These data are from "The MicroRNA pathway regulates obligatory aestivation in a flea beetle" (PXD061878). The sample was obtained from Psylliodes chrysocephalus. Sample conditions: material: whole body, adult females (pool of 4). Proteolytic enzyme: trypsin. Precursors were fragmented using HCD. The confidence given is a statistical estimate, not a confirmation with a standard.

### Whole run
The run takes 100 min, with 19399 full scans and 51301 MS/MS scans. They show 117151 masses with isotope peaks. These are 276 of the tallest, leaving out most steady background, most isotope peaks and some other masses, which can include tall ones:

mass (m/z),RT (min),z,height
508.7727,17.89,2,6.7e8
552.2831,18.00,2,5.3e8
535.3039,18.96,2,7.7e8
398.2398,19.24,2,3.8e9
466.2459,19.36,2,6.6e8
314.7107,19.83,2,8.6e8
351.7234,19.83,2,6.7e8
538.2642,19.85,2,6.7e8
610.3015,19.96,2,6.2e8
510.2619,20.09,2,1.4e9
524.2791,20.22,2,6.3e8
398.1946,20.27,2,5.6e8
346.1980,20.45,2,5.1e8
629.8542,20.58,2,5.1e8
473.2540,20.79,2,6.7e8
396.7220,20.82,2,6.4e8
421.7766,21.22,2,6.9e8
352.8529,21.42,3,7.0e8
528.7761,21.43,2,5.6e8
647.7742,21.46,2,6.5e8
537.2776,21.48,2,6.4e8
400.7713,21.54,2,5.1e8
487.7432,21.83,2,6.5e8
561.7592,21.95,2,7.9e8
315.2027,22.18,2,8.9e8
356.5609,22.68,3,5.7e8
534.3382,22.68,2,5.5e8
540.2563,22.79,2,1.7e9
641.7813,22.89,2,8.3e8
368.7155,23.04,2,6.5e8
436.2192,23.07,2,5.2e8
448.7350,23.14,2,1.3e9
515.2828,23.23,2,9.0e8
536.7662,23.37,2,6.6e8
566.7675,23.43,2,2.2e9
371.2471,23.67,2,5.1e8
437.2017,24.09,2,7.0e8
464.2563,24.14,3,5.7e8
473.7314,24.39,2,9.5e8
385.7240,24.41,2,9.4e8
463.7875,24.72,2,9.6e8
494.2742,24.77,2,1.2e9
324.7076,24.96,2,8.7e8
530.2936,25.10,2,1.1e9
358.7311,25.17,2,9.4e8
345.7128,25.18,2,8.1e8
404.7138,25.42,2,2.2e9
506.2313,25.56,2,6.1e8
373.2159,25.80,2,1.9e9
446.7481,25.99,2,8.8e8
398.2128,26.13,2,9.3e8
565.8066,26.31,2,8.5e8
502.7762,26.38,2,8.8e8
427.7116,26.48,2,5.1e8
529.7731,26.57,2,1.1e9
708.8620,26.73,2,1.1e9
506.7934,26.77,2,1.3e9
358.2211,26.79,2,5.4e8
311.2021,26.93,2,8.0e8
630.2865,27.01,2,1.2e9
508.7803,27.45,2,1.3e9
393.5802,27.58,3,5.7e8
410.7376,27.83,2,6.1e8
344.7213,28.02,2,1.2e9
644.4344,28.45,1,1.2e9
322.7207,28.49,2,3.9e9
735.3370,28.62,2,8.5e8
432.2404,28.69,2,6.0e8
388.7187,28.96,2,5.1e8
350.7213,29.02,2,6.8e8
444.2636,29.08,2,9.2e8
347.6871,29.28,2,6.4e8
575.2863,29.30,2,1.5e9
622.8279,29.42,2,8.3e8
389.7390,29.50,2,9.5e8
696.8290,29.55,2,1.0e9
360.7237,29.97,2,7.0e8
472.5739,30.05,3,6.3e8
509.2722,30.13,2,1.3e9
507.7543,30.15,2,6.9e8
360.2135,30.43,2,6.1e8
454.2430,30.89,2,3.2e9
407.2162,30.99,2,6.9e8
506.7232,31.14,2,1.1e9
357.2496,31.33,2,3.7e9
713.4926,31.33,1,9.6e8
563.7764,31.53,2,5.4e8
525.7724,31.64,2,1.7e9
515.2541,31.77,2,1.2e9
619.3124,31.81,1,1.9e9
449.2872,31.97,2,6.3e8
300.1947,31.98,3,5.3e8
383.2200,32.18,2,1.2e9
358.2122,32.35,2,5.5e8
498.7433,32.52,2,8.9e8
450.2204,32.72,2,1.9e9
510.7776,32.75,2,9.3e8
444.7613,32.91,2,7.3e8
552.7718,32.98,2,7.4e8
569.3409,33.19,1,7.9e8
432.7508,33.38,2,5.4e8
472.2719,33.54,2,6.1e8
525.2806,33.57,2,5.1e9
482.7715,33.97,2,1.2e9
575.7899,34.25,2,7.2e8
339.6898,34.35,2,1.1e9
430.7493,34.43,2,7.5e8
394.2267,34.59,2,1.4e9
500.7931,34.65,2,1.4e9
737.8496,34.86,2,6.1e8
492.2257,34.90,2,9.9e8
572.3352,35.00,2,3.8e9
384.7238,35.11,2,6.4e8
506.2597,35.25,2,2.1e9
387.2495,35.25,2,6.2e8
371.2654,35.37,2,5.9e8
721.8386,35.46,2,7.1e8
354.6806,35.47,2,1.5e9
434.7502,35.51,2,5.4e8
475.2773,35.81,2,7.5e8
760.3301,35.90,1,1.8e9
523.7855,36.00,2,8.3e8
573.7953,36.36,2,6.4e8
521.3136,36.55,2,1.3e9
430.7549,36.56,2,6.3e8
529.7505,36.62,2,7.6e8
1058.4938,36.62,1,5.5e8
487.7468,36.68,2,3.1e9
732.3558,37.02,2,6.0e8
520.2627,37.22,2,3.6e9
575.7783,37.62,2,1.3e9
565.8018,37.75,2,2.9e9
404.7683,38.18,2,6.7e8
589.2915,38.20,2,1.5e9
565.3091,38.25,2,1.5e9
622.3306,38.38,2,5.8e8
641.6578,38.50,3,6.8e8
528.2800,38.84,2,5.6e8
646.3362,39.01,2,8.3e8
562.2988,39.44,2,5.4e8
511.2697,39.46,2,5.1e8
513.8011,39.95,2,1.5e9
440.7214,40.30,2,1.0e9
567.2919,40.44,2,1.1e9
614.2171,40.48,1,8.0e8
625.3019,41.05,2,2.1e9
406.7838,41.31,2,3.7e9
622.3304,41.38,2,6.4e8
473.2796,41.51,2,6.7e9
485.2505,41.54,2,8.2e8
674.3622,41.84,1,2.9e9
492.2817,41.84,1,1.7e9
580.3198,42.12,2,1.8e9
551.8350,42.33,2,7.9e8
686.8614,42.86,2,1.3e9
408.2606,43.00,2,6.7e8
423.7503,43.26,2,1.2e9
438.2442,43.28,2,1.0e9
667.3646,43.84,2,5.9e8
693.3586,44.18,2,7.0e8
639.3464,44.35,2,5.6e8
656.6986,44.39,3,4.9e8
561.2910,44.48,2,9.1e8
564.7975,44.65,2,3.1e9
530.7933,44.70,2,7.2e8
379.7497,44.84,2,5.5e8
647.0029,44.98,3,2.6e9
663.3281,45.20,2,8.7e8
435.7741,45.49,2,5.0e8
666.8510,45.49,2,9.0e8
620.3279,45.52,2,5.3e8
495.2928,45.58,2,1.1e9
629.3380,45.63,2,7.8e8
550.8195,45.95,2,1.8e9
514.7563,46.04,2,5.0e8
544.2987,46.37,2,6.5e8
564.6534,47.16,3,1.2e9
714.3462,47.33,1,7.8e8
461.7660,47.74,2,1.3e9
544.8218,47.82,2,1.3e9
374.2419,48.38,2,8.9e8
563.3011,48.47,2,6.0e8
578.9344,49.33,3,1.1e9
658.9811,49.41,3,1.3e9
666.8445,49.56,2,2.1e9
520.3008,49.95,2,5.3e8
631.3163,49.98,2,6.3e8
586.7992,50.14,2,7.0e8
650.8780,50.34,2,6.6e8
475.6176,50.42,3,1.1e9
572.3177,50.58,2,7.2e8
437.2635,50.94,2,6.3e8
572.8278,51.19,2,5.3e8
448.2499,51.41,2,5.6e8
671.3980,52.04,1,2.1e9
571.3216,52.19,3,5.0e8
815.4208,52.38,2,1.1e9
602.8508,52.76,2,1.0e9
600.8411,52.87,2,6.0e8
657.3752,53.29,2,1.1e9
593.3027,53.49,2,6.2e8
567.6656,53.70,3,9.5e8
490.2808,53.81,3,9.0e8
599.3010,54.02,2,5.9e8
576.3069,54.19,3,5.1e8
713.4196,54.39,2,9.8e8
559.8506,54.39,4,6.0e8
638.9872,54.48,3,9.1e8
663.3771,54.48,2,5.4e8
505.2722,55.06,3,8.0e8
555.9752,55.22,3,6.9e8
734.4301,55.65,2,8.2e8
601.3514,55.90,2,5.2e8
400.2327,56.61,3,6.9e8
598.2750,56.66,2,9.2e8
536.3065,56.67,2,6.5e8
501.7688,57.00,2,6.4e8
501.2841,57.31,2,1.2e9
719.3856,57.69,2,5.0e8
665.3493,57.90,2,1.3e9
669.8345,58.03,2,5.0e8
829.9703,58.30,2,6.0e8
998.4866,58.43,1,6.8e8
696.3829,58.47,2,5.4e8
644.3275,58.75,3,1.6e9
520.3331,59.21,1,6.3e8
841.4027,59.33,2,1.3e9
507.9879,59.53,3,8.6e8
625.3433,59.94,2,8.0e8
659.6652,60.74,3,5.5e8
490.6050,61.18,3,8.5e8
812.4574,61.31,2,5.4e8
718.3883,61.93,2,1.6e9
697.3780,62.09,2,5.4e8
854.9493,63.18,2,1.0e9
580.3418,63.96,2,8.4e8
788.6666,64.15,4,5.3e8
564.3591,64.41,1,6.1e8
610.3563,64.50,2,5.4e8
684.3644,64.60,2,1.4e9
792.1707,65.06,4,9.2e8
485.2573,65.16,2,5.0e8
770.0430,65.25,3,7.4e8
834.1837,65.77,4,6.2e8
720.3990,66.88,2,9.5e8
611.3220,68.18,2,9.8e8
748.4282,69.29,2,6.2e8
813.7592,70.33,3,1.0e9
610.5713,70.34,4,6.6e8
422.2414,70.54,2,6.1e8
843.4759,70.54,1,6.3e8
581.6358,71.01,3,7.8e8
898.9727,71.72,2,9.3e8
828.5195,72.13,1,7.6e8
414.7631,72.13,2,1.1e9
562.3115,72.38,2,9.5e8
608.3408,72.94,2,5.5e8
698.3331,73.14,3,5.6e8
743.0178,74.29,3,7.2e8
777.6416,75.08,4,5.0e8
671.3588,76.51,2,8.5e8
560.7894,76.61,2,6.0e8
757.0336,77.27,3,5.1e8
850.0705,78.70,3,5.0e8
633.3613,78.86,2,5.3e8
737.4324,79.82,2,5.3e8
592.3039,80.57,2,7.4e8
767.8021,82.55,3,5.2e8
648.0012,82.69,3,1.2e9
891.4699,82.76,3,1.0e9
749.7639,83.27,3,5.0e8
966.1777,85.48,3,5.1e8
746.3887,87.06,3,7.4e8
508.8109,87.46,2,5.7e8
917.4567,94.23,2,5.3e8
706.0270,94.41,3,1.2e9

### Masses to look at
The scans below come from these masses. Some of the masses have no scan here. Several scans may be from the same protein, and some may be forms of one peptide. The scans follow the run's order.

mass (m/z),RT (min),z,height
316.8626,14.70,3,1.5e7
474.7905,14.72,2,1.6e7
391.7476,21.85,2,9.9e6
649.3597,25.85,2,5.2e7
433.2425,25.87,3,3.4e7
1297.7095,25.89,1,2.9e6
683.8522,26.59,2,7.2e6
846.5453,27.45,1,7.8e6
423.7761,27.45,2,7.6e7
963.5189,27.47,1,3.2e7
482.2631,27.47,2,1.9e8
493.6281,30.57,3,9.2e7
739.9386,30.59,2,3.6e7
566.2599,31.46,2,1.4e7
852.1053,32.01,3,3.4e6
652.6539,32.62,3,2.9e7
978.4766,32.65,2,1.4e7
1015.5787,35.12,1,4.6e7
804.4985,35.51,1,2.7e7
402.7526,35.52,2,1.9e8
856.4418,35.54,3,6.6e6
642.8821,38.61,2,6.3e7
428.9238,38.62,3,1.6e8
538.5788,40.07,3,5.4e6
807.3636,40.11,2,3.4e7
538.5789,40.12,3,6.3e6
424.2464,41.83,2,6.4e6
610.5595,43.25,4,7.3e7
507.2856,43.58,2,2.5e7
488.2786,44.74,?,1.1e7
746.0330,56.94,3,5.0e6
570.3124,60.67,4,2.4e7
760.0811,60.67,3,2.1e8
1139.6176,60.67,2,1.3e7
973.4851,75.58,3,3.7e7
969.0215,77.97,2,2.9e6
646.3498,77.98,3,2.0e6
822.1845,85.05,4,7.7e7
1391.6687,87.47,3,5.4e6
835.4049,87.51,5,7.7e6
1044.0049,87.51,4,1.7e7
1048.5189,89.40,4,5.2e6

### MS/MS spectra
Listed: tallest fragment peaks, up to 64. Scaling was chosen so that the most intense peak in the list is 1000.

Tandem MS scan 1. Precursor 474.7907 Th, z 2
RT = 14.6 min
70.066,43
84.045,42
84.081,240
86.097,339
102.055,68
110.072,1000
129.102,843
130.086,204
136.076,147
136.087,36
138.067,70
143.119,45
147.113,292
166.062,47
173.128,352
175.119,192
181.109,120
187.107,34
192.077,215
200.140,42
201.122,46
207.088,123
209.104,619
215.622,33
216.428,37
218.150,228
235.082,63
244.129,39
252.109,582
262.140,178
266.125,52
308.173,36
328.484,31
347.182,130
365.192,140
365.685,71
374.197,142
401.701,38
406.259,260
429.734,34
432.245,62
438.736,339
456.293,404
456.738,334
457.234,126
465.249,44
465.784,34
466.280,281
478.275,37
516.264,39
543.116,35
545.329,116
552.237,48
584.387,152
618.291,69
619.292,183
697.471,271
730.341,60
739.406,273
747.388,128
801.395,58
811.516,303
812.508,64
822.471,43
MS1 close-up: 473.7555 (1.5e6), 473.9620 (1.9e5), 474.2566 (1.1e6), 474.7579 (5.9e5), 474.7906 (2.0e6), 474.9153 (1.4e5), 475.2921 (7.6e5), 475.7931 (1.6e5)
Interpretation: HNLKPLAR
ID confidence: almost certain
From: Mitochondrial 3-ketoacyl-coa thiolase (PSYICH_LOCUS5255, A0A9P0CS18)
Explained peaks:
y1 +R: 175.119
y4 +PLA: 456.293
y5 +K: 584.387
y6 +L: 697.471
y7 +N: 811.516
y7^2: 406.259
b2 +HN: 252.109
b3 +L: 365.192
b2-NH3: 235.082
b3-H2O: 347.182
p-H2O^2: 465.784
p-NH3^2: 466.280
Imm-P: 70.066
Imm-K-NH3: 84.081
Imm-L/I: 86.097
Imm-H: 110.072

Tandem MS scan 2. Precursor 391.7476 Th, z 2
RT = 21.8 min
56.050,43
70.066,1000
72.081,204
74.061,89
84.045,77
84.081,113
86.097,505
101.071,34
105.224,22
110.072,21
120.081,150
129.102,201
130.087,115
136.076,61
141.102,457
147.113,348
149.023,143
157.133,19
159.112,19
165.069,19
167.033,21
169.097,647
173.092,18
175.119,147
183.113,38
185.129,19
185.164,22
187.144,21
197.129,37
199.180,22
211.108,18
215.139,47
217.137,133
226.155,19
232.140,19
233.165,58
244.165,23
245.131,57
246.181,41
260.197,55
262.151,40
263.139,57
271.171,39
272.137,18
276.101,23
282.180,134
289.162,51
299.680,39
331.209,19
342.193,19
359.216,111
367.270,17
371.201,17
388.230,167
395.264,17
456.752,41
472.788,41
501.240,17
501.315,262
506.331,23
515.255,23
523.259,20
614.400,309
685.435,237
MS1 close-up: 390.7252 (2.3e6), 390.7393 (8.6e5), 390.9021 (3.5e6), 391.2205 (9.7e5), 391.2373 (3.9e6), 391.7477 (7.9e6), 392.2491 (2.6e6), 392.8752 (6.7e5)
Interpretation: PALIVNR
ID confidence: almost certain
From: Mitochondrial 3-ketoacyl-coa thiolase (PSYICH_LOCUS5255, A0A9P0CS18)
Explained peaks:
y1 +R: 175.119
y2 +N: 289.162
y3 +V: 388.230
y4 +I: 501.315
y5 +L: 614.400
y6 +A: 685.435
b2 +PA: 169.097
b3 +L: 282.180
b4 +I: 395.264
y2-NH3: 272.137
y3-NH3: 371.201
a2: 141.102
a4: 367.270
int AL-CO: 157.133
int AL: 185.129
Imm-P: 70.066
Imm-V: 72.081
Imm-L/I: 86.097

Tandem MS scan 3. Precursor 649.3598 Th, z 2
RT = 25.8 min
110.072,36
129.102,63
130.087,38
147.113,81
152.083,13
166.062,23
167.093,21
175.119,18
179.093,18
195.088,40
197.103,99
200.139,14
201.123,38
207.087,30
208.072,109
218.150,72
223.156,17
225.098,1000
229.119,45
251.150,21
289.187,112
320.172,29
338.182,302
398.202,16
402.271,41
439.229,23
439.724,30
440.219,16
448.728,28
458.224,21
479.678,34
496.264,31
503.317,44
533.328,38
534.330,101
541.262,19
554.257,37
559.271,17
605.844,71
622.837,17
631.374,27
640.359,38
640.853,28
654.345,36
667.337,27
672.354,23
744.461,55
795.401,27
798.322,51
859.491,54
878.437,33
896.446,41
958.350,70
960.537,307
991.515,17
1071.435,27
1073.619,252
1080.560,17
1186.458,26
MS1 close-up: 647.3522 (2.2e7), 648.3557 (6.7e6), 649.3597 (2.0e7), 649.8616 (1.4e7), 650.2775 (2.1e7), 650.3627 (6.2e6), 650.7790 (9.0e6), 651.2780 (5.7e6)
Interpretation: SHITDLQTIAAK
ID confidence: almost certain
From: Mitochondrial 3-ketoacyl-coa thiolase (PSYICH_LOCUS5255, A0A9P0CS18)
Explained peaks:
y1 +K: 147.113
y2 +A: 218.150
y3 +A: 289.187
y4 +I: 402.271
y5 +T: 503.317
y6 +Q: 631.374
y7 +L: 744.461
y8 +D: 859.491
y9 +T: 960.537
y10 +I: 1073.619
y11^2 +H: 605.844
b2 +SH: 225.098
b3 +I: 338.182
b4 +T: 439.229
b5 +D: 554.257
b6 +L: 667.337
b7 +Q: 795.401
b7^2: 398.202
b8 +T: 896.446
b8^2: 448.728
b10 +IA: 1080.560
y1-H2O: 129.102
y1-NH3: 130.087
y2-H2O: 200.139
y2-NH3: 201.123
b2-H2O: 207.087
b3-H2O: 320.172
b8-H2O: 878.437
b8-H2O^2: 439.724
b9-H2O: 991.515
b9-H2O^2: 496.264
a2: 197.103
p-H2O^2: 640.359
int HI-CO: 223.156
int HI: 251.150
int TDLQ: 458.224
Imm-H: 110.072
Likely also present: IDIC[Carbamidomethyl]C[Carbamidomethyl]NGYER (2+), giving y1 175.119, b2 229.119, y6 798.322, y7 958.350, y8 1071.435, y9 1186.458

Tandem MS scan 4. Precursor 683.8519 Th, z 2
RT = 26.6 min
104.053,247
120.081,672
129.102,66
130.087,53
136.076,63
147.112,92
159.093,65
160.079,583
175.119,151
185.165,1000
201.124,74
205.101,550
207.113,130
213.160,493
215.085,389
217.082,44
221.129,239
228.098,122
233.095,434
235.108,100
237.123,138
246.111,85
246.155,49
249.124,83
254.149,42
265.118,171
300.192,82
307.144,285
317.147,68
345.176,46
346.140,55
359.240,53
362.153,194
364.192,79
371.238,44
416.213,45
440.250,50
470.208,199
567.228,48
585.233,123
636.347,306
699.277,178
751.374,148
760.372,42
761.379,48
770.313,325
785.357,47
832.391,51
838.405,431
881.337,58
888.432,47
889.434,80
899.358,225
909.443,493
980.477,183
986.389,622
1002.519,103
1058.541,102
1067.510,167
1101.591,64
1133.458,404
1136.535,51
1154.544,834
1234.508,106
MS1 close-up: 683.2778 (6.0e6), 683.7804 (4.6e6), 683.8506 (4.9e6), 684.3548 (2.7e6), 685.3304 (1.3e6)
Interpretation: VISSAASDGGYLAR
ID confidence: almost certain
From: Mitochondrial 3-ketoacyl-coa thiolase (PSYICH_LOCUS5255, A0A9P0CS18)
Explained peaks:
y1 +R: 175.119
y2 +A: 246.155
y3 +L: 359.240
y6 +GGY: 636.347
y7 +D: 751.374
y8 +S: 838.405
y9 +A: 909.443
y10 +A: 980.477
y11 +S: 1067.510
y12 +S: 1154.544
b2 +VI: 213.160
b3 +S: 300.192
y12-H2O: 1136.535
b5-H2O: 440.250
a2: 185.165
int SSA-H2O: 228.098
int SSA: 246.111
int SSAA: 317.147
Imm-Y: 136.076

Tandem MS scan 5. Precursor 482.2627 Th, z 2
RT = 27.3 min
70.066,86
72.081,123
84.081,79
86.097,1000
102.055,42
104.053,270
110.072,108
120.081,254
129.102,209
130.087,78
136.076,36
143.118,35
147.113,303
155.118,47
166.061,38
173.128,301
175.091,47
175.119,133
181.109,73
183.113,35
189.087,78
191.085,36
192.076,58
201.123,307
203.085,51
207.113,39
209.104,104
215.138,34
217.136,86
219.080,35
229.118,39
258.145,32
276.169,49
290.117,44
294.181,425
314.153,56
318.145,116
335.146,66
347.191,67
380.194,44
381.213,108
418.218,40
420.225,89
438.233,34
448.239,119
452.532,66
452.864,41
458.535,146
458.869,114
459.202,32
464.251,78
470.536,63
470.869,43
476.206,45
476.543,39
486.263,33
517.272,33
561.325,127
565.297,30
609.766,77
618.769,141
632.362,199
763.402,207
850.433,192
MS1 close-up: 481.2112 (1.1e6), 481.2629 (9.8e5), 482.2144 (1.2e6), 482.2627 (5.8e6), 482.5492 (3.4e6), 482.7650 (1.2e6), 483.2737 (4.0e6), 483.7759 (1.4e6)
Interpretation: LSMALTAEK
ID confidence: almost certain
From: Mitochondrial 3-ketoacyl-coa thiolase (PSYICH_LOCUS5255, A0A9P0CS18)
Explained peaks:
y1 +K: 147.113
y3 +AE: 347.191
y4 +T: 448.239
y5 +L: 561.325
y6 +A: 632.362
y7 +M: 763.402
y8 +S: 850.433
b2 +LS: 201.123
y1-H2O: 129.102
y1-NH3: 130.087
y2-H2O: 258.145
b2-H2O: 183.113
b3-H2O: 314.153
a2: 173.128
int MA-CO: 175.091
int SM-CO: 191.085
int MA: 203.085
int LT: 215.138
int SM: 219.080
int SMA: 290.117
Imm-K-NH3: 84.081
Imm-L/I: 86.097
Imm-E: 102.055
Imm-M: 104.053

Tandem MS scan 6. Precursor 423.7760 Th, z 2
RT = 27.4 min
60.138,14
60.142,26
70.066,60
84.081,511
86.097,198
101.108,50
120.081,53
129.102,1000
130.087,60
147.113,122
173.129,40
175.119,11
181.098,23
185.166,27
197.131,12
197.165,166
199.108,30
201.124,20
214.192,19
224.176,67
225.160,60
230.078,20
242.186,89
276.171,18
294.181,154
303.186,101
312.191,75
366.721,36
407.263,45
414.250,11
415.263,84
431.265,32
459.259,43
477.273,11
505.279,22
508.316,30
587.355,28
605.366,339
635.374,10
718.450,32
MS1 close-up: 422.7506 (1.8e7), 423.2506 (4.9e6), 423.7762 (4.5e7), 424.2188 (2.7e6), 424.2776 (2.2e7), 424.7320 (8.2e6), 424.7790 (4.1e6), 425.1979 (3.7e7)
Interpretation: KLPTLFK
ID confidence: almost certain
From: Mitochondrial 3-ketoacyl-coa thiolase (PSYICH_LOCUS5255, A0A9P0CS18)
Explained peaks:
y1 +K: 147.113
y2 +F: 294.181
y3 +L: 407.263
y4 +T: 508.316
y5 +P: 605.366
y5^2: 303.186
y6 +L: 718.450
b2 +KL: 242.186
y1-H2O: 129.102
y1-NH3: 130.087
y2-H2O: 276.171
y5-H2O: 587.355
b2-H2O: 224.176
b2-NH3: 225.160
a1: 101.108
a2: 214.192
p-NH3^2: 415.263
int PT-H2O: 181.098
int PT: 199.108
int LPT: 312.191
int PTLF: 459.259
Imm-P: 70.066
Imm-K-NH3: 84.081
Imm-L/I: 86.097
Imm-F: 120.081

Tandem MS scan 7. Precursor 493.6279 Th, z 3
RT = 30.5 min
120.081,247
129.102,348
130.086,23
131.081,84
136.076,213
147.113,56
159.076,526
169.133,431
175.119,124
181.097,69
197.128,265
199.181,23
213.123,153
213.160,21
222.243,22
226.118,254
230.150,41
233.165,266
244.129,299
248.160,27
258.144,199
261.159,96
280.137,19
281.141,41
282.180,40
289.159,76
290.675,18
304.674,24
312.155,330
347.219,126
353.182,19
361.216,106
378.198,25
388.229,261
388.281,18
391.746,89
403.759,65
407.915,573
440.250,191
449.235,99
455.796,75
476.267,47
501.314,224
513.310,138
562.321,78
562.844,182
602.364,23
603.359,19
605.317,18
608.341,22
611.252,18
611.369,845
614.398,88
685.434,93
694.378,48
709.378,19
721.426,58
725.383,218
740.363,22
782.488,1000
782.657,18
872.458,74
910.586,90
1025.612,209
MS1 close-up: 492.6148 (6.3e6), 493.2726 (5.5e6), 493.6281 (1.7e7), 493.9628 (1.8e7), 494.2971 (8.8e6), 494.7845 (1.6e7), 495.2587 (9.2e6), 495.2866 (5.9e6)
Relative to scan 2, this peptide measures about 696.38 Da heavier. Recurring here: that scan's y1, y2, y3, y4, y5 and y6.
Interpretation: TGVPVDKPALIVNR
ID confidence: almost certain
From: Mitochondrial 3-ketoacyl-coa thiolase (PSYICH_LOCUS5255, A0A9P0CS18)
Explained peaks:
y1 +R: 175.119
y2 +N: 289.159
y3 +V: 388.229
y4 +I: 501.314
y5 +L: 614.398
y6 +A: 685.434
y7 +P: 782.488
y7^2: 391.746
y8 +K: 910.586
y8^2: 455.796
y9 +D: 1025.612
y9^2: 513.310
y10^2 +V: 562.844
y11^2 +P: 611.369
y11^3: 407.915
b2 +TG: 159.076
b3 +V: 258.144
y11-H2O^2: 602.364
a2: 131.081
a3: 230.150
int VP-CO: 169.133
int VP: 197.128
int IV: 213.160
int DK: 244.129
int PAL: 282.180
int PVD: 312.155
int PVDK: 440.250
int PVDKPA: 608.341

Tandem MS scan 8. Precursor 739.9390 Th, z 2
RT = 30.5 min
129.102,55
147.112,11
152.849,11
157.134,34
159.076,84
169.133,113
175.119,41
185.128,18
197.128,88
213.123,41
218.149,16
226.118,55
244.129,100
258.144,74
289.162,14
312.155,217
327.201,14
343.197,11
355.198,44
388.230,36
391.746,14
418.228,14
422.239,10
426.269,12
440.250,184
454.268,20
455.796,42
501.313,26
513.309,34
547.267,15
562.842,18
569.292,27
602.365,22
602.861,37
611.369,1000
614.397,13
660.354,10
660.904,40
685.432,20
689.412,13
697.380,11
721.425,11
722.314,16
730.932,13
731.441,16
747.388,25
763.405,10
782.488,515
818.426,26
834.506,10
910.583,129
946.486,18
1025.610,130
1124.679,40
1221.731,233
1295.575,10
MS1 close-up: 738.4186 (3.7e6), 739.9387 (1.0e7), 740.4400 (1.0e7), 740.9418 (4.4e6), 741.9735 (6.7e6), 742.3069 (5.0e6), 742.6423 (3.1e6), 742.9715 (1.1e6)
The same neutral mass as scan 7, at another charge and at about the same time. Shared peaks include scan 7's y7, y7^2, y8, y8^2, y9, y9^2, y10^2 and y11^2.
Interpretation: TGVPVDKPALIVNR
ID confidence: almost certain
From: Mitochondrial 3-ketoacyl-coa thiolase (PSYICH_LOCUS5255, A0A9P0CS18)
Explained peaks:
y1 +R: 175.119
y2 +N: 289.162
y3 +V: 388.230
y4 +I: 501.313
y5 +L: 614.397
y6 +A: 685.432
y7 +P: 782.488
y7^2: 391.746
y8 +K: 910.583
y8^2: 455.796
y9 +D: 1025.610
y9^2: 513.309
y10 +V: 1124.679
y10^2: 562.842
y11 +P: 1221.731
y11^2: 611.369
y12^2 +V: 660.904
y13^2 +G: 689.412
b2 +TG: 159.076
b3 +V: 258.144
b4 +P: 355.198
b5 +V: 454.268
b6 +D: 569.292
b7 +K: 697.380
y11-H2O^2: 602.365
y11-NH3^2: 602.861
a4: 327.201
a5: 426.269
p-H2O^2: 730.932
int AL-CO: 157.134
int VP-CO: 169.133
int AL: 185.128
int VP: 197.128
int DK: 244.129
int PVD: 312.155
int VDK: 343.197
int PVDK: 440.250

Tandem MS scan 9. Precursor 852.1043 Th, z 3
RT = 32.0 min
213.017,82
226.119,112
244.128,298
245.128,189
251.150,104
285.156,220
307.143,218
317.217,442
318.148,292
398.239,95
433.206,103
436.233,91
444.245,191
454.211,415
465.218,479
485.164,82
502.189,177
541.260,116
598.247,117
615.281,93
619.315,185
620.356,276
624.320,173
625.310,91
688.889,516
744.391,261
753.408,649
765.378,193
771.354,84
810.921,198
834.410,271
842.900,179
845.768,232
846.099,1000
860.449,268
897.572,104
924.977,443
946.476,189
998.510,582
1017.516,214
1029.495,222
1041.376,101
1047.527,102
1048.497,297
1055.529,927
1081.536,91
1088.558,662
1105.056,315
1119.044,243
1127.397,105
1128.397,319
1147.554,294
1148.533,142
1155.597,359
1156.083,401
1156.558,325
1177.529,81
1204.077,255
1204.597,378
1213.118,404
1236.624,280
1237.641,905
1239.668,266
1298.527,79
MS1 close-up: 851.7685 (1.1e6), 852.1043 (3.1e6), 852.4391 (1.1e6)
Interpretation: KDTVNFEVDEHPRPQTTLEGLK with an M+1 precursor
ID confidence: almost certain
From: Mitochondrial 3-ketoacyl-coa thiolase (PSYICH_LOCUS5255, A0A9P0CS18)
Explained peaks:
y3 +GLK: 317.217
y11^2: 620.356
y12^2 +H: 688.889
y13^2 +E: 753.408
y14^2 +D: 810.921
y15^2 +V: 860.449
y16^2 +E: 924.977
y17^2 +F: 998.510
y18^2 +N: 1055.529
y19^2 +V: 1105.056
y20^2 +T: 1155.597
y21^2 +D: 1213.118
b2 +KD: 244.128
b4 +TV: 444.245
b7 +NFE: 834.410
b9 +VD: 1048.497
b10 +E: 1177.529
b19^2: 1119.044
b20^2 +G: 1147.554
y13-H2O^2: 744.391
y21-NH3^2: 1204.597
b2-H2O: 226.119
b5-NH3: 541.260
p-H2O^3: 845.768
p-NH3^3: 846.099

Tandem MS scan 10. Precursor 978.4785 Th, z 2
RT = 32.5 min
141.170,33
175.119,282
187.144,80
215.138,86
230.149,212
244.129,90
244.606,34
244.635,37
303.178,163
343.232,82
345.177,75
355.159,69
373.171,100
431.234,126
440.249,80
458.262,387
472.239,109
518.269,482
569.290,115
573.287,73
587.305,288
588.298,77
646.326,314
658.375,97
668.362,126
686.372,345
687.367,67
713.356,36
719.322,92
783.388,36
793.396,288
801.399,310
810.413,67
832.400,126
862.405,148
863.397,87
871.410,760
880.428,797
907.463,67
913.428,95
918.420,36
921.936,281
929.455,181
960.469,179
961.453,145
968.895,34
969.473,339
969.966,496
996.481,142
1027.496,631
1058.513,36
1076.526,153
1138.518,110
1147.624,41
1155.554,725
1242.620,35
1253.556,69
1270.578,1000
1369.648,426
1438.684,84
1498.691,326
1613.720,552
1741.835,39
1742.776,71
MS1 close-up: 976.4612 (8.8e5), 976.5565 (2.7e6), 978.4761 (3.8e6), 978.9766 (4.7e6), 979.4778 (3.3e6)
Interpretation: LTKDEVDQFSFQSQQR
ID confidence: almost certain
From: Mitochondrial 3-ketoacyl-coa thiolase (PSYICH_LOCUS5255, A0A9P0CS18)
Explained peaks:
y1 +R: 175.119
y2 +Q: 303.178
y3 +Q: 431.234
y4 +S: 518.269
y5 +Q: 646.326
y6 +F: 793.396
y7 +S: 880.428
y8 +F: 1027.496
y9 +Q: 1155.554
y10 +D: 1270.578
y11 +V: 1369.648
y12 +E: 1498.691
y13 +D: 1613.720
y14^2 +K: 871.410
y15^2 +T: 921.936
b2 +LT: 215.138
b3 +K: 343.232
b4 +D: 458.262
b5 +E: 587.305
b6 +V: 686.372
b7 +D: 801.399
b8 +Q: 929.455
b9 +F: 1076.526
b12 +SFQ: 1438.684
y7-NH3: 863.397
y9-NH3: 1138.518
y10-NH3: 1253.556
y15-NH3^2: 913.428
b4-H2O: 440.249
b5-H2O: 569.290
b6-H2O: 668.362
b7-H2O: 783.388
b9-H2O: 1058.513
a2: 187.144
a6: 658.375
p-H2O^2: 969.473
p-NH3^2: 969.966
int TK: 230.149
int KD: 244.129
int TKD: 345.177
int KDE-H2O: 355.159
int KDE: 373.171
int KDEV: 472.239

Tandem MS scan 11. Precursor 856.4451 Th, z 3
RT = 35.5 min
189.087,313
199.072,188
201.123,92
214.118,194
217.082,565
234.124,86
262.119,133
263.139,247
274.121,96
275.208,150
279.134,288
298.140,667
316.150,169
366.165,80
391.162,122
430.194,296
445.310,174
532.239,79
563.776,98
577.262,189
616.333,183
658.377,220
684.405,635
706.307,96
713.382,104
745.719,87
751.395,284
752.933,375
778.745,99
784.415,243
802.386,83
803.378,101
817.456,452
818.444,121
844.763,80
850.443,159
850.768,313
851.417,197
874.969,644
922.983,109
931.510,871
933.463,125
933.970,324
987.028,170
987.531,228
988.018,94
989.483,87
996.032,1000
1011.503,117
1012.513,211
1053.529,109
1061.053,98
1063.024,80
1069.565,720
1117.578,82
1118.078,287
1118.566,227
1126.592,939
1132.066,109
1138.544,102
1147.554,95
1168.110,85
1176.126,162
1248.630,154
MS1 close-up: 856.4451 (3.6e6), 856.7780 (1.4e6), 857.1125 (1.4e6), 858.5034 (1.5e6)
Interpretation: no reliable match

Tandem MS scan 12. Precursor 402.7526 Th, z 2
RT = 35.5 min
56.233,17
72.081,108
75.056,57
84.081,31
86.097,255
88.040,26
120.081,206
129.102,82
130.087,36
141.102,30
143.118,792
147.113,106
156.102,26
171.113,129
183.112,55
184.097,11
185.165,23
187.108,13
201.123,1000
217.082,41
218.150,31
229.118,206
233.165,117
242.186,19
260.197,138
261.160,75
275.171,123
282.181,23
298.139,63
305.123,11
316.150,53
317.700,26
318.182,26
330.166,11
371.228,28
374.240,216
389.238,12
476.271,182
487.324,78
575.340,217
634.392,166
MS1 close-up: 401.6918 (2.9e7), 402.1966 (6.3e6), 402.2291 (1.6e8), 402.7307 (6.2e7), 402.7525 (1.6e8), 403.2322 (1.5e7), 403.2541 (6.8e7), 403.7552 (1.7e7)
Interpretation: GIFIVGAK
ID confidence: almost certain
From: Mitochondrial 3-ketoacyl-coa thiolase (PSYICH_LOCUS5255, A0A9P0CS18)
Explained peaks:
y1 +K: 147.113
y2 +A: 218.150
y3 +G: 275.171
y4 +V: 374.240
y5 +I: 487.324
y6 +F: 634.392
y6^2: 317.700
b2 +GI: 171.113
b3 +F: 318.182
y1-H2O: 129.102
y1-NH3: 130.087
y2-NH3: 201.123
a2: 143.118
int IF-CO: 233.165
int IF: 261.160
Imm-V: 72.081
Imm-K-NH3: 84.081
Imm-L/I: 86.097
Imm-F: 120.081

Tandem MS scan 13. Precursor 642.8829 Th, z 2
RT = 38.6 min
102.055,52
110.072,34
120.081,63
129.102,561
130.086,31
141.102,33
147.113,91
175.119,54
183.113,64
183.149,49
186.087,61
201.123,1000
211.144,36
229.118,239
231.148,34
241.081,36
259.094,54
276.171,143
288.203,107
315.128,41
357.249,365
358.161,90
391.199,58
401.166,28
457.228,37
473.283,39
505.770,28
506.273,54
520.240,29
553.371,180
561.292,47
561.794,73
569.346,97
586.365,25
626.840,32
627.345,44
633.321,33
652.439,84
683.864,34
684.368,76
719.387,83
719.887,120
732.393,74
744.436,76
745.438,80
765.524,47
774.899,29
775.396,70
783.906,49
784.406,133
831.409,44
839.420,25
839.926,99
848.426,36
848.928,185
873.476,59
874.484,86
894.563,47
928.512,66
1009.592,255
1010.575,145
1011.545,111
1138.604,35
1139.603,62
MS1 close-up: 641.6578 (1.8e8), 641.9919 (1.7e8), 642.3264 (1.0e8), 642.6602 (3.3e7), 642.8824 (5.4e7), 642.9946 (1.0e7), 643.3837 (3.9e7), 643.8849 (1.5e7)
Interpretation: FKDEIVPVPIK
ID confidence: almost certain
From: Mitochondrial 3-ketoacyl-coa thiolase (PSYICH_LOCUS5255, A0A9P0CS18)
Explained peaks:
y1 +K: 147.113
y3 +PI: 357.249
y5 +PV: 553.371
y6 +V: 652.439
y7 +I: 765.524
y8 +E: 894.563
y9 +D: 1009.592
y10^2 +K: 569.346
b2 +FK: 276.171
b3 +D: 391.199
b4 +E: 520.240
b5 +I: 633.321
b6 +V: 732.393
b8 +PV: 928.512
y1-H2O: 129.102
y1-NH3: 130.086
int DEIV: 457.228
Imm-E: 102.055
Imm-F: 120.081
Likely also present: DLEEANIQHEGTLANLR (3+), giving y1 175.119, b2 229.118, y2 288.203, b3 358.161, y4 473.283, y5 586.365, y7 744.436, y8 873.476

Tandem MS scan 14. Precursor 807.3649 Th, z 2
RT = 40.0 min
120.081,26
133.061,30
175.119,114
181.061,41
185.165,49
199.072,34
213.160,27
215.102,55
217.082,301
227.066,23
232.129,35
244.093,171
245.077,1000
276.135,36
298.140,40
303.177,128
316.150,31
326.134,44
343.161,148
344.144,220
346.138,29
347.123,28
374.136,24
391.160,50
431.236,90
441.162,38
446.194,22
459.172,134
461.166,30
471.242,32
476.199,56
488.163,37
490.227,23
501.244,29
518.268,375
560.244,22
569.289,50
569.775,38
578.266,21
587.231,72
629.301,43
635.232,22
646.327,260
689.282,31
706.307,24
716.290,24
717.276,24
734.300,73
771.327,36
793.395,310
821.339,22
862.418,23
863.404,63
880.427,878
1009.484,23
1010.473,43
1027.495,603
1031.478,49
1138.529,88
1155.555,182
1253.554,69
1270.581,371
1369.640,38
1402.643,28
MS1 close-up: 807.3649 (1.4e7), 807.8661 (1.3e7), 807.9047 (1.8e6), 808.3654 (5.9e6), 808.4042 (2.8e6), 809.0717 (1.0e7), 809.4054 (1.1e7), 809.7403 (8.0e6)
Relative to scan 10, the neutral mass is about 342.23 Da lighter. The peaks in common include scan 10's y4, y5, y6, y7, y8, y9, y10 and y11. Moved by the same mass: that scan's b5 to 245.077 (b2 here), b6 to 344.144 (b3 here), b7 to 459.172 (b4 here), b8 to 587.231 (b5 here), b9 to 734.300 (b6 here).
Interpretation: DEVDQFSFQSQQR
ID confidence: almost certain
From: Mitochondrial 3-ketoacyl-coa thiolase (PSYICH_LOCUS5255, A0A9P0CS18)
Explained peaks:
y1 +R: 175.119
y2 +Q: 303.177
y3 +Q: 431.236
y4 +S: 518.268
y5 +Q: 646.327
y6 +F: 793.395
y7 +S: 880.427
y8 +F: 1027.495
y9 +Q: 1155.555
y10 +D: 1270.581
y11 +V: 1369.640
b2 +DE: 245.077
b3 +V: 344.144
b4 +D: 459.172
b5 +Q: 587.231
b6 +F: 734.300
b7 +S: 821.339
y4-NH3: 501.244
y5-NH3: 629.301
y7-H2O: 862.418
y7-NH3: 863.404
y8-H2O: 1009.484
y8-NH3: 1010.473
y9-NH3: 1138.529
y10-NH3: 1253.554
b2-H2O: 227.066
b3-H2O: 326.134
b4-H2O: 441.162
b6-H2O: 716.290
b6-NH3: 717.276
a2: 217.082
a3: 316.150
a6: 706.307
int VD: 215.102
int DQ: 244.093
int QF: 276.135
int VDQ: 343.161
int DQF: 391.160
int VDQF: 490.227
Imm-F: 120.081

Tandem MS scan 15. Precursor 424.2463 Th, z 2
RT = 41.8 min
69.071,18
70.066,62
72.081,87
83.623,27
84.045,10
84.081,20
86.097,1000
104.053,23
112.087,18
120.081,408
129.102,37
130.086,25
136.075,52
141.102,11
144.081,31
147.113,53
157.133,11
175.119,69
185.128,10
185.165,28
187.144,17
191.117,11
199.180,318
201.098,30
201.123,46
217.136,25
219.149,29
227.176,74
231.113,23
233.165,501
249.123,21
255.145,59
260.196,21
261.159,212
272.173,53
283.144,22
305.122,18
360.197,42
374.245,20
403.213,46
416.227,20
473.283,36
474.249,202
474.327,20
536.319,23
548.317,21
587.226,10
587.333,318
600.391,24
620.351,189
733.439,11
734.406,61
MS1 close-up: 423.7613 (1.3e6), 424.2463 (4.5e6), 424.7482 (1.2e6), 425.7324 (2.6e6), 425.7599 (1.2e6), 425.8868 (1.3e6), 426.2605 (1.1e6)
Interpretation: IFLAMPR
ID confidence: almost certain
From: Uncharacterized protein (PSYICH_LOCUS9153, A0A9P0CYT8)
Explained peaks:
y1 +R: 175.119
y2 +P: 272.173
y3 +M: 403.213
y4 +A: 474.249
y5 +L: 587.333
y6 +F: 734.406
b2 +IF: 261.159
b3 +L: 374.245
y2-NH3: 255.145
a2: 233.165
int LA-CO: 157.133
int LA: 185.128
Imm-P: 70.066
Imm-L/I: 86.097
Imm-M: 104.053
Imm-R-NH3: 112.087
Imm-F: 120.081

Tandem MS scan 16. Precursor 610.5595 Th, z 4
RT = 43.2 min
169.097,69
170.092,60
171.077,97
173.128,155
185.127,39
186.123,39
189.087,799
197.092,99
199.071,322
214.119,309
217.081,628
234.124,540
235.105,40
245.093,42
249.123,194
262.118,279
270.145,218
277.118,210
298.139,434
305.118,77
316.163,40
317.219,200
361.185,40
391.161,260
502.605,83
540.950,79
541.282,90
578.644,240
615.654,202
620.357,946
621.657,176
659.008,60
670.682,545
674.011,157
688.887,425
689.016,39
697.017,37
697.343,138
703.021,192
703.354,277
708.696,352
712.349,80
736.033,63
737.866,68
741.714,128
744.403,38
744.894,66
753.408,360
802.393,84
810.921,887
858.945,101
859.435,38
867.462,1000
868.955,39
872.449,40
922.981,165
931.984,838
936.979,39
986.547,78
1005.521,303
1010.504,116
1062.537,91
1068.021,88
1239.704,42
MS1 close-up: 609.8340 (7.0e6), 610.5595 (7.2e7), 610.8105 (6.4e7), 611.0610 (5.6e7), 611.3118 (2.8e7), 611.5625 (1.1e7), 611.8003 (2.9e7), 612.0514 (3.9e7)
Interpretation: none found

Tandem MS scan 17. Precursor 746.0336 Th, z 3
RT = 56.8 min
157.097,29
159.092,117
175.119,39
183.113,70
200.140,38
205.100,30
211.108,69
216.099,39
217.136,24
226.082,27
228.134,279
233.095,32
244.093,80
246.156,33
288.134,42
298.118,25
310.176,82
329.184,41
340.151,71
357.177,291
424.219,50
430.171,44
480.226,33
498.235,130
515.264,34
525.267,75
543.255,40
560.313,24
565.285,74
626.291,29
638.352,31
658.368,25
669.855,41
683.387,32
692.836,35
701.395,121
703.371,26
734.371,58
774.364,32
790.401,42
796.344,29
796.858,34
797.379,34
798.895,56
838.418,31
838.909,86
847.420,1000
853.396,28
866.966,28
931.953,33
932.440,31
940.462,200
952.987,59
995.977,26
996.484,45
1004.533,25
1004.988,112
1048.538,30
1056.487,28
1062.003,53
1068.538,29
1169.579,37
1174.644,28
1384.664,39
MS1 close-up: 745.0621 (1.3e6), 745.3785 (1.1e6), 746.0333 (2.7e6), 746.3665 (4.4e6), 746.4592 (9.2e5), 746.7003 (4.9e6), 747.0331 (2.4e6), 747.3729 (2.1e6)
Interpretation: LNEWPEENRPFWLTNYK
ID confidence: almost certain
From: Uncharacterized protein (PSYICH_LOCUS15541, A0A9P0GMZ0)
Explained peaks:
y2 +YK: 310.176
y3 +N: 424.219
y4 +T: 525.267
y5 +L: 638.352
y10^2: 669.855
y11^2 +E: 734.371
y12^2 +E: 798.895
y13^2 +P: 847.420
y14^2 +W: 940.462
y15^2 +E: 1004.988
y16^2 +N: 1062.003
b2 +LN: 228.134
b3 +E: 357.177
b4 +W: 543.255
y13-H2O^2: 838.418
y13-NH3^2: 838.909
y14-NH3^2: 931.953
y15-H2O^2: 995.977
b2-NH3: 211.108
b3-NH3: 340.151
a2: 200.140
a3: 329.184
a4: 515.264
int TN: 216.099
int NE-H2O: 226.082
int NE: 244.093
int NEW: 430.171
int PEENR: 626.291
Imm-W: 159.092
y15-H2O^2 M+1: 996.484

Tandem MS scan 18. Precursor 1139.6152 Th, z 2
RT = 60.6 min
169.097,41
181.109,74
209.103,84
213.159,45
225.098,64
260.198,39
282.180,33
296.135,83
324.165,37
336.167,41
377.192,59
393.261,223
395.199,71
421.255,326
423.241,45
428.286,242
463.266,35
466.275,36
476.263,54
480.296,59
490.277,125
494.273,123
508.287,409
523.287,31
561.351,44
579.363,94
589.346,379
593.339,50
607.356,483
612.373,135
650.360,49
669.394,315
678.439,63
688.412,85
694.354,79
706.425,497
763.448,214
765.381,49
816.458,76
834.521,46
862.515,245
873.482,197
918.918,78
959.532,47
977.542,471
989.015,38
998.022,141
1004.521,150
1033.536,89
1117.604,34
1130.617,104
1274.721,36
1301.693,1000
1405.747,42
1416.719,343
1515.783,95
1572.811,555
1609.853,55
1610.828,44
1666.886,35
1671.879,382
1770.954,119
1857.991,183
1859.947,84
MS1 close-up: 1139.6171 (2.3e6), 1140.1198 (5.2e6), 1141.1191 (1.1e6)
Interpretation: IVAHSVVGVDPSIMGFGPSPAIK
ID confidence: almost certain
From: Mitochondrial 3-ketoacyl-coa thiolase (PSYICH_LOCUS5255, A0A9P0CS18)
Explained peaks:
y2 +IK: 260.198
y4 +PA: 428.286
y6 +PS: 612.373
y7 +G: 669.394
y8 +F: 816.458
y9 +G: 873.482
y10 +M: 1004.521
y11 +I: 1117.604
y13 +PS: 1301.693
y14 +D: 1416.719
y15 +V: 1515.783
y16 +G: 1572.811
y17 +V: 1671.879
y18 +V: 1770.954
y19 +S: 1857.991
y20^2 +H: 998.022
y21^2 +A: 1033.536
b2 +IV: 213.159
b4 +AH: 421.255
b5 +S: 508.287
b6 +V: 607.356
b7 +V: 706.425
b8 +G: 763.448
b9 +V: 862.515
b10 +D: 977.542
b13 +PSI: 1274.721
b14 +M: 1405.747
b16 +GF: 1609.853
y20-H2O^2: 989.015
b5-H2O: 490.277
b6-H2O: 589.346
b7-H2O: 688.412
b10-H2O: 959.532
a4: 393.261
a5: 480.296
a6: 579.363
a9: 834.521
p-H2O^2: 1130.617
int PA: 169.097
int AH-CO: 181.109
int AH: 209.103
int HS: 225.098
int PAI: 282.180
int AHS: 296.135
int HSV: 324.165

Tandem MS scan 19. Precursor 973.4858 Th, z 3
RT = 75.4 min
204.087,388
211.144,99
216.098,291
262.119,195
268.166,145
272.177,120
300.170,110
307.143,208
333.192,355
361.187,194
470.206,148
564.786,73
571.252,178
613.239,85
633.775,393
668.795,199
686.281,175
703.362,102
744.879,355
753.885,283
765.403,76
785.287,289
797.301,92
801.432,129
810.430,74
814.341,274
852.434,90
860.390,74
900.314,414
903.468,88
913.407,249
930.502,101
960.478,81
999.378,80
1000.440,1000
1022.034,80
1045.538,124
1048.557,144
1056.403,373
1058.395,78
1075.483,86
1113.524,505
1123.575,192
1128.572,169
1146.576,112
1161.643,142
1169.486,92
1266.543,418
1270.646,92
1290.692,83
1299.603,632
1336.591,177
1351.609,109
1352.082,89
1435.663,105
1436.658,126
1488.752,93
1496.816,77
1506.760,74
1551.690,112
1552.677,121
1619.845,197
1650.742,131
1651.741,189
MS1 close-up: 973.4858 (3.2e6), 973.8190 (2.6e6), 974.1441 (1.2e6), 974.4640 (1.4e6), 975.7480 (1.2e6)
Interpretation: FGGVPLGHSPVLEDTIWLSVQDTYC[Carbamidomethyl]K
ID confidence: almost certain
From: Mitochondrial 3-ketoacyl-coa thiolase (PSYICH_LOCUS5255, A0A9P0CS18)
Explained peaks:
y2 +C[Carbamidomethyl]K: 307.143
y3 +Y: 470.206
y4 +T: 571.252
y5 +D: 686.281
y6 +Q: 814.341
y7 +V: 913.407
y8 +S: 1000.440
y9 +L: 1113.524
y10 +W: 1299.603
b3 +FGG: 262.119
b4 +V: 361.187
b8: 765.403
b9 +S: 852.434
b11 +PV: 1048.557
b12 +L: 1161.643
b13 +E: 1290.692
b14^2 +D: 703.362
b15 +T: 1506.760
b15^2: 753.885
b16 +I: 1619.845
b16^2: 810.430
b17^2 +W: 903.468
b15-H2O: 1488.752
b15-H2O^2: 744.879
a4: 333.192
int PL: 211.144
int PLG: 268.166
int IW-CO: 272.177
int IW: 300.170

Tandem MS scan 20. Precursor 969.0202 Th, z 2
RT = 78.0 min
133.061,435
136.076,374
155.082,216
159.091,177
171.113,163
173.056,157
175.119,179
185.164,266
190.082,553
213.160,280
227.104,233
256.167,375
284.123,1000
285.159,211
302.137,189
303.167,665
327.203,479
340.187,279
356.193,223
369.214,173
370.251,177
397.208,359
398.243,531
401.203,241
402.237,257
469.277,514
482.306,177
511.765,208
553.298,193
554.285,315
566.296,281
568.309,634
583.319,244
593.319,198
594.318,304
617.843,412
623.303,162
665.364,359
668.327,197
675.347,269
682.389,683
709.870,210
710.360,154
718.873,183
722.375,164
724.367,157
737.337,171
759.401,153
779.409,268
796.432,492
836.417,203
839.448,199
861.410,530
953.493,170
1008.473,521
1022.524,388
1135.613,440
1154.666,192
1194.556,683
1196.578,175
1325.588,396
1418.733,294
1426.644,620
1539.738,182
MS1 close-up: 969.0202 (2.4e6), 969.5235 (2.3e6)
Interpretation: AALAAANVNPEIVDSVVIGN
ID confidence: almost certain
From: Mitochondrial 3-ketoacyl-coa thiolase (PSYICH_LOCUS5255, A0A9P0CS18)
Explained peaks:
y1 +N: 133.061
y2 +G: 190.082
y3 +I: 303.167
y4 +V: 402.237
b3 +AAL: 256.167
b4 +A: 327.203
b5 +A: 398.243
b6 +A: 469.277
b7 +N: 583.319
b8 +V: 682.389
b9 +N: 796.432
b11 +PE: 1022.524
b12 +I: 1135.613
y2-NH3: 173.056
b7-NH3: 566.296
b8-NH3: 665.364
b9-NH3: 779.409
b15-H2O: 1418.733
int VDS-H2O: 284.123
int VDS: 302.137
int PEI: 340.187
int AANV: 356.193
int VDSV: 401.203
int PEIVD: 554.285

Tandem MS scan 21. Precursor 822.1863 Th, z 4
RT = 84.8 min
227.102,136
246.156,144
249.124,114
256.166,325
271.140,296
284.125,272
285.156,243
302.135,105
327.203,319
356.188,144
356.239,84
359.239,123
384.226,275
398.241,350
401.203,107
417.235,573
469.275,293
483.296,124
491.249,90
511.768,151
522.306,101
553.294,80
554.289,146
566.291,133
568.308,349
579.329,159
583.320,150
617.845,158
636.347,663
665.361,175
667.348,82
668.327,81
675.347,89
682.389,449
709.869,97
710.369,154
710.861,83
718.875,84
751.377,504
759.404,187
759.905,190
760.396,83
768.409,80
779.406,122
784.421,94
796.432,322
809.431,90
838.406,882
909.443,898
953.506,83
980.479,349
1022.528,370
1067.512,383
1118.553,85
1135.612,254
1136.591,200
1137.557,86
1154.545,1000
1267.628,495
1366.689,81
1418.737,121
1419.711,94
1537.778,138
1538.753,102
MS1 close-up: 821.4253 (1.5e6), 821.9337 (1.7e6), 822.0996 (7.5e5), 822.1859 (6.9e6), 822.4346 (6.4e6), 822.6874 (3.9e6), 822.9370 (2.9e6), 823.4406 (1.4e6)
Interpretation: AALAAANVNPEIVDSVVIGNVISSAASDGGYLAR with an M+1 precursor
ID confidence: almost certain
From: Mitochondrial 3-ketoacyl-coa thiolase (PSYICH_LOCUS5255, A0A9P0CS18)
Explained peaks:
y2 +AR: 246.156
y3 +L: 359.239
y4 +Y: 522.306
y5 +G: 579.329
y6 +G: 636.347
y7 +D: 751.377
y8 +S: 838.406
y9 +A: 909.443
y10 +A: 980.479
y11 +S: 1067.512
y12 +S: 1154.545
y13 +I: 1267.628
y14 +V: 1366.689
b3 +AAL: 256.166
b4 +A: 327.203
b5 +A: 398.241
b6 +A: 469.275
b7 +N: 583.320
b8 +V: 682.389
b9 +N: 796.432
b11 +PE: 1022.528
b12 +I: 1135.612
b7-NH3: 566.291
b8-NH3: 665.361
b9-NH3: 779.406
b15-H2O: 1418.737
b15-NH3: 1419.711
int PE: 227.102
int GNV: 271.140
int VDS-H2O: 284.125
int ANV: 285.156
int VDS: 302.135
int VIGN: 384.226
int VDSV: 401.203

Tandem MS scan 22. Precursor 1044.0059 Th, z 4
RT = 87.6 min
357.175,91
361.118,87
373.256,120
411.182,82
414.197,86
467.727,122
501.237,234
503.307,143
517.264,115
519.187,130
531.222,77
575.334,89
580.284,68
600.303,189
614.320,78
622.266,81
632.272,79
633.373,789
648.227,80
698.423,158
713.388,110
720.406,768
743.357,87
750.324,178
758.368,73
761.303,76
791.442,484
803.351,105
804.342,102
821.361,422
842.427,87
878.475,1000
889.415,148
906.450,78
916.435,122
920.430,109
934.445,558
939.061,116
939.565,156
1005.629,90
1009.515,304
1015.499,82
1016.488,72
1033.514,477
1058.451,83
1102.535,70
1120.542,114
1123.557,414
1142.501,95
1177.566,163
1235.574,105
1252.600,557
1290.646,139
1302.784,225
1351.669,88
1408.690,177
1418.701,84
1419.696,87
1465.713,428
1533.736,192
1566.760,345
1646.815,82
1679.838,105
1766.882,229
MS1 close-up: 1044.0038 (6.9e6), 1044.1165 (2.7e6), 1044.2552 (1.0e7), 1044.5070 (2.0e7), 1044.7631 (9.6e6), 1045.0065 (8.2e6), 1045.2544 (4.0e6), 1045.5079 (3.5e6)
Interpretation: LC[Carbamidomethyl]GSGFQAIVSGLQDIETGC[Carbamidomethyl]AEISLTGGVENMSASPYVVR
ID confidence: almost certain
From: Mitochondrial 3-ketoacyl-coa thiolase (PSYICH_LOCUS5255, A0A9P0CS18)
Explained peaks:
y3 +VVR: 373.256
y5 +PY: 633.373
y6 +S: 720.406
y7 +A: 791.442
y8 +S: 878.475
y9 +M: 1009.515
y10 +N: 1123.557
y11 +E: 1252.600
y12 +V: 1351.669
y13 +G: 1408.690
y14 +G: 1465.713
y15 +T: 1566.760
y16 +L: 1679.838
y17 +S: 1766.882
b6: 622.266
b7 +Q: 750.324
b8 +A: 821.361
b9 +I: 934.445
b10 +V: 1033.514
b11 +S: 1120.542
b12 +G: 1177.566
b13 +L: 1290.646
b14 +Q: 1418.701
b15 +D: 1533.736
b16 +I: 1646.815
y11-NH3: 1235.574
b8-H2O: 803.351
b8-NH3: 804.342
b9-H2O: 916.435
b10-H2O: 1015.499
b10-NH3: 1016.488
b11-H2O: 1102.535
a9: 906.450
int LQD: 357.175
int C[Carbamidomethyl]AE: 361.118
int GLQD: 414.197
b14 M+1: 1419.696

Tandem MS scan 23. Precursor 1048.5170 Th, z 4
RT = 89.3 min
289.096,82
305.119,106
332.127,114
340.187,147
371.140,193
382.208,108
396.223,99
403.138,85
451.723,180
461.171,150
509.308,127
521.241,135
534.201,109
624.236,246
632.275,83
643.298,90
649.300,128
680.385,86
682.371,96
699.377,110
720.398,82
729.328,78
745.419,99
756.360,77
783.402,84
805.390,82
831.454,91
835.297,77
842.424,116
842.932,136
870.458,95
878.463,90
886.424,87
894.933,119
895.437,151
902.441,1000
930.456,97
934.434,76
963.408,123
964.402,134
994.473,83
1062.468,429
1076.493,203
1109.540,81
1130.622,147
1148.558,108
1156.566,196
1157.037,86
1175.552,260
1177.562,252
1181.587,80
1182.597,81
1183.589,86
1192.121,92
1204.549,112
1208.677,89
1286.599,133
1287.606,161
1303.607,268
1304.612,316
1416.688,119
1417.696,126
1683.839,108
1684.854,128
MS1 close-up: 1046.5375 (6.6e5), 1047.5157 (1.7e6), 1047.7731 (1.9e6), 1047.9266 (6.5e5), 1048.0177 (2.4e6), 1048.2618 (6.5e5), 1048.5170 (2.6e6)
Interpretation: LC[Carbamidomethyl]GSGFQAIVSGLQDIETGC[Carbamidomethyl]AEISLTGGVENM[Oxidation]SASPYVVR with an M+2 precursor
ID confidence: about even
Other contenders: LC[Carbamidomethyl]GSGFQAIVSGLQ[Deamidated]DIETGC[Carbamidomethyl]AEISLTGGVENM[Oxidation]SASPYVVR with an M+1 precursor [less likely]
From: Mitochondrial 3-ketoacyl-coa thiolase (PSYICH_LOCUS5255, A0A9P0CS18), if the peptide is right
Explained peaks (first sequence):
y6: 720.398
y7^2 +A: 396.223
y8 +S: 878.463
y22^2: 1157.037
b9: 934.434
b12 +VSG: 1177.562
y14-CH4SO: 1417.696

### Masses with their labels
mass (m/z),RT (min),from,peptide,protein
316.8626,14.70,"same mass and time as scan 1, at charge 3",HNLKPLAR,Mitochondrial 3-ketoacyl-coa thiolase (A0A9P0CS18)
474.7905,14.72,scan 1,HNLKPLAR,Mitochondrial 3-ketoacyl-coa thiolase (A0A9P0CS18)
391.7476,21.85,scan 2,PALIVNR,Mitochondrial 3-ketoacyl-coa thiolase (A0A9P0CS18)
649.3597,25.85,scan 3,SHITDLQTIAAK,Mitochondrial 3-ketoacyl-coa thiolase (A0A9P0CS18)
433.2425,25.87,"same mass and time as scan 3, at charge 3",SHITDLQTIAAK,Mitochondrial 3-ketoacyl-coa thiolase (A0A9P0CS18)
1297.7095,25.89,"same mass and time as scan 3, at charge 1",SHITDLQTIAAK,Mitochondrial 3-ketoacyl-coa thiolase (A0A9P0CS18)
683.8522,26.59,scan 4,VISSAASDGGYLAR,Mitochondrial 3-ketoacyl-coa thiolase (A0A9P0CS18)
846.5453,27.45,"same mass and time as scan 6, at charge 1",KLPTLFK,Mitochondrial 3-ketoacyl-coa thiolase (A0A9P0CS18)
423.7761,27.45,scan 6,KLPTLFK,Mitochondrial 3-ketoacyl-coa thiolase (A0A9P0CS18)
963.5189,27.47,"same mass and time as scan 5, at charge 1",LSMALTAEK,Mitochondrial 3-ketoacyl-coa thiolase (A0A9P0CS18)
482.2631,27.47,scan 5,LSMALTAEK,Mitochondrial 3-ketoacyl-coa thiolase (A0A9P0CS18)
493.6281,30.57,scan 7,TGVPVDKPALIVNR,Mitochondrial 3-ketoacyl-coa thiolase (A0A9P0CS18)
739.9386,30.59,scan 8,TGVPVDKPALIVNR,Mitochondrial 3-ketoacyl-coa thiolase (A0A9P0CS18)
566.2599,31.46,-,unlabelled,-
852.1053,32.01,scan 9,KDTVNFEVDEHPRPQTTLEGLK with an M+1 precursor,Mitochondrial 3-ketoacyl-coa thiolase (A0A9P0CS18)
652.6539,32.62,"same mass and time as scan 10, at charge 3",LTKDEVDQFSFQSQQR,Mitochondrial 3-ketoacyl-coa thiolase (A0A9P0CS18)
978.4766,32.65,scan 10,LTKDEVDQFSFQSQQR,Mitochondrial 3-ketoacyl-coa thiolase (A0A9P0CS18)
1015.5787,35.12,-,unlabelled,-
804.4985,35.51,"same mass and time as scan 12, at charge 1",GIFIVGAK,Mitochondrial 3-ketoacyl-coa thiolase (A0A9P0CS18)
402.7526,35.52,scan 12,GIFIVGAK,Mitochondrial 3-ketoacyl-coa thiolase (A0A9P0CS18)
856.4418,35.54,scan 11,unlabelled,-
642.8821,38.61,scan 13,FKDEIVPVPIK,Mitochondrial 3-ketoacyl-coa thiolase (A0A9P0CS18)
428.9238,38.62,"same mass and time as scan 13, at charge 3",FKDEIVPVPIK,Mitochondrial 3-ketoacyl-coa thiolase (A0A9P0CS18)
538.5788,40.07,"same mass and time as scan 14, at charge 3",DEVDQFSFQSQQR,Mitochondrial 3-ketoacyl-coa thiolase (A0A9P0CS18)
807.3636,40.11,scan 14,DEVDQFSFQSQQR,Mitochondrial 3-ketoacyl-coa thiolase (A0A9P0CS18)
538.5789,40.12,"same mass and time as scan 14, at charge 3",DEVDQFSFQSQQR,Mitochondrial 3-ketoacyl-coa thiolase (A0A9P0CS18)
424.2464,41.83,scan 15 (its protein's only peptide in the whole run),IFLAMPR,Uncharacterized protein (A0A9P0CYT8) (rests on one peptide)
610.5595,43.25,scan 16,unlabelled,-
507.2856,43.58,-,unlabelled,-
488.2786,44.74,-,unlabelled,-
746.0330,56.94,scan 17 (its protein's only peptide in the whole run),LNEWPEENRPFWLTNYK,Uncharacterized protein (A0A9P0GMZ0) (rests on one peptide)
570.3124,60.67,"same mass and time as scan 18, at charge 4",IVAHSVVGVDPSIMGFGPSPAIK,Mitochondrial 3-ketoacyl-coa thiolase (A0A9P0CS18)
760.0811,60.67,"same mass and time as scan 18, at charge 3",IVAHSVVGVDPSIMGFGPSPAIK,Mitochondrial 3-ketoacyl-coa thiolase (A0A9P0CS18)
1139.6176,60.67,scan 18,IVAHSVVGVDPSIMGFGPSPAIK,Mitochondrial 3-ketoacyl-coa thiolase (A0A9P0CS18)
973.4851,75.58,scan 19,FGGVPLGHSPVLEDTIWLSVQDTYC[Carbamidomethyl]K,Mitochondrial 3-ketoacyl-coa thiolase (A0A9P0CS18)
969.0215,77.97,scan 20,AALAAANVNPEIVDSVVIGN,Mitochondrial 3-ketoacyl-coa thiolase (A0A9P0CS18)
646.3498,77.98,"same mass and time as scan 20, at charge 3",AALAAANVNPEIVDSVVIGN,Mitochondrial 3-ketoacyl-coa thiolase (A0A9P0CS18)
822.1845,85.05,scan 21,AALAAANVNPEIVDSVVIGNVISSAASDGGYLAR with an M+1 precursor,Mitochondrial 3-ketoacyl-coa thiolase (A0A9P0CS18)
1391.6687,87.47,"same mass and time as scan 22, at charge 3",LC[Carbamidomethyl]GSGFQAIVSGLQDIETGC[Carbamidomethyl]AEISLTGGVENMSASPYVVR,Mitochondrial 3-ketoacyl-coa thiolase (A0A9P0CS18)
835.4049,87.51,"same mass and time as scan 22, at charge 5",LC[Carbamidomethyl]GSGFQAIVSGLQDIETGC[Carbamidomethyl]AEISLTGGVENMSASPYVVR,Mitochondrial 3-ketoacyl-coa thiolase (A0A9P0CS18)
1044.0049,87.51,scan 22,LC[Carbamidomethyl]GSGFQAIVSGLQDIETGC[Carbamidomethyl]AEISLTGGVENMSASPYVVR,Mitochondrial 3-ketoacyl-coa thiolase (A0A9P0CS18)
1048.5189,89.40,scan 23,LC[Carbamidomethyl]GSGFQAIVSGLQDIETGC[Carbamidomethyl]AEISLTGGVENM[Oxidation]SASPYVVR with an M+2 precursor (uncertain),"Mitochondrial 3-ketoacyl-coa thiolase (A0A9P0CS18), if the peptide is right"

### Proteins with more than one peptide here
- Scans 1, 2, 3, 4, 5, 6, 7, 8, 9, 10, 12, 13, 14, 18, 19, 20, 21 and 22: 17 peptides of Mitochondrial 3-ketoacyl-coa thiolase (PSYICH_LOCUS5255, A0A9P0CS18). These scans cover residues 7-14, 28-73, 79-132, 136-170, 177-192, 202-212, 215-243 and 274-304 of its 399 residues. Scan 23 may belong here too.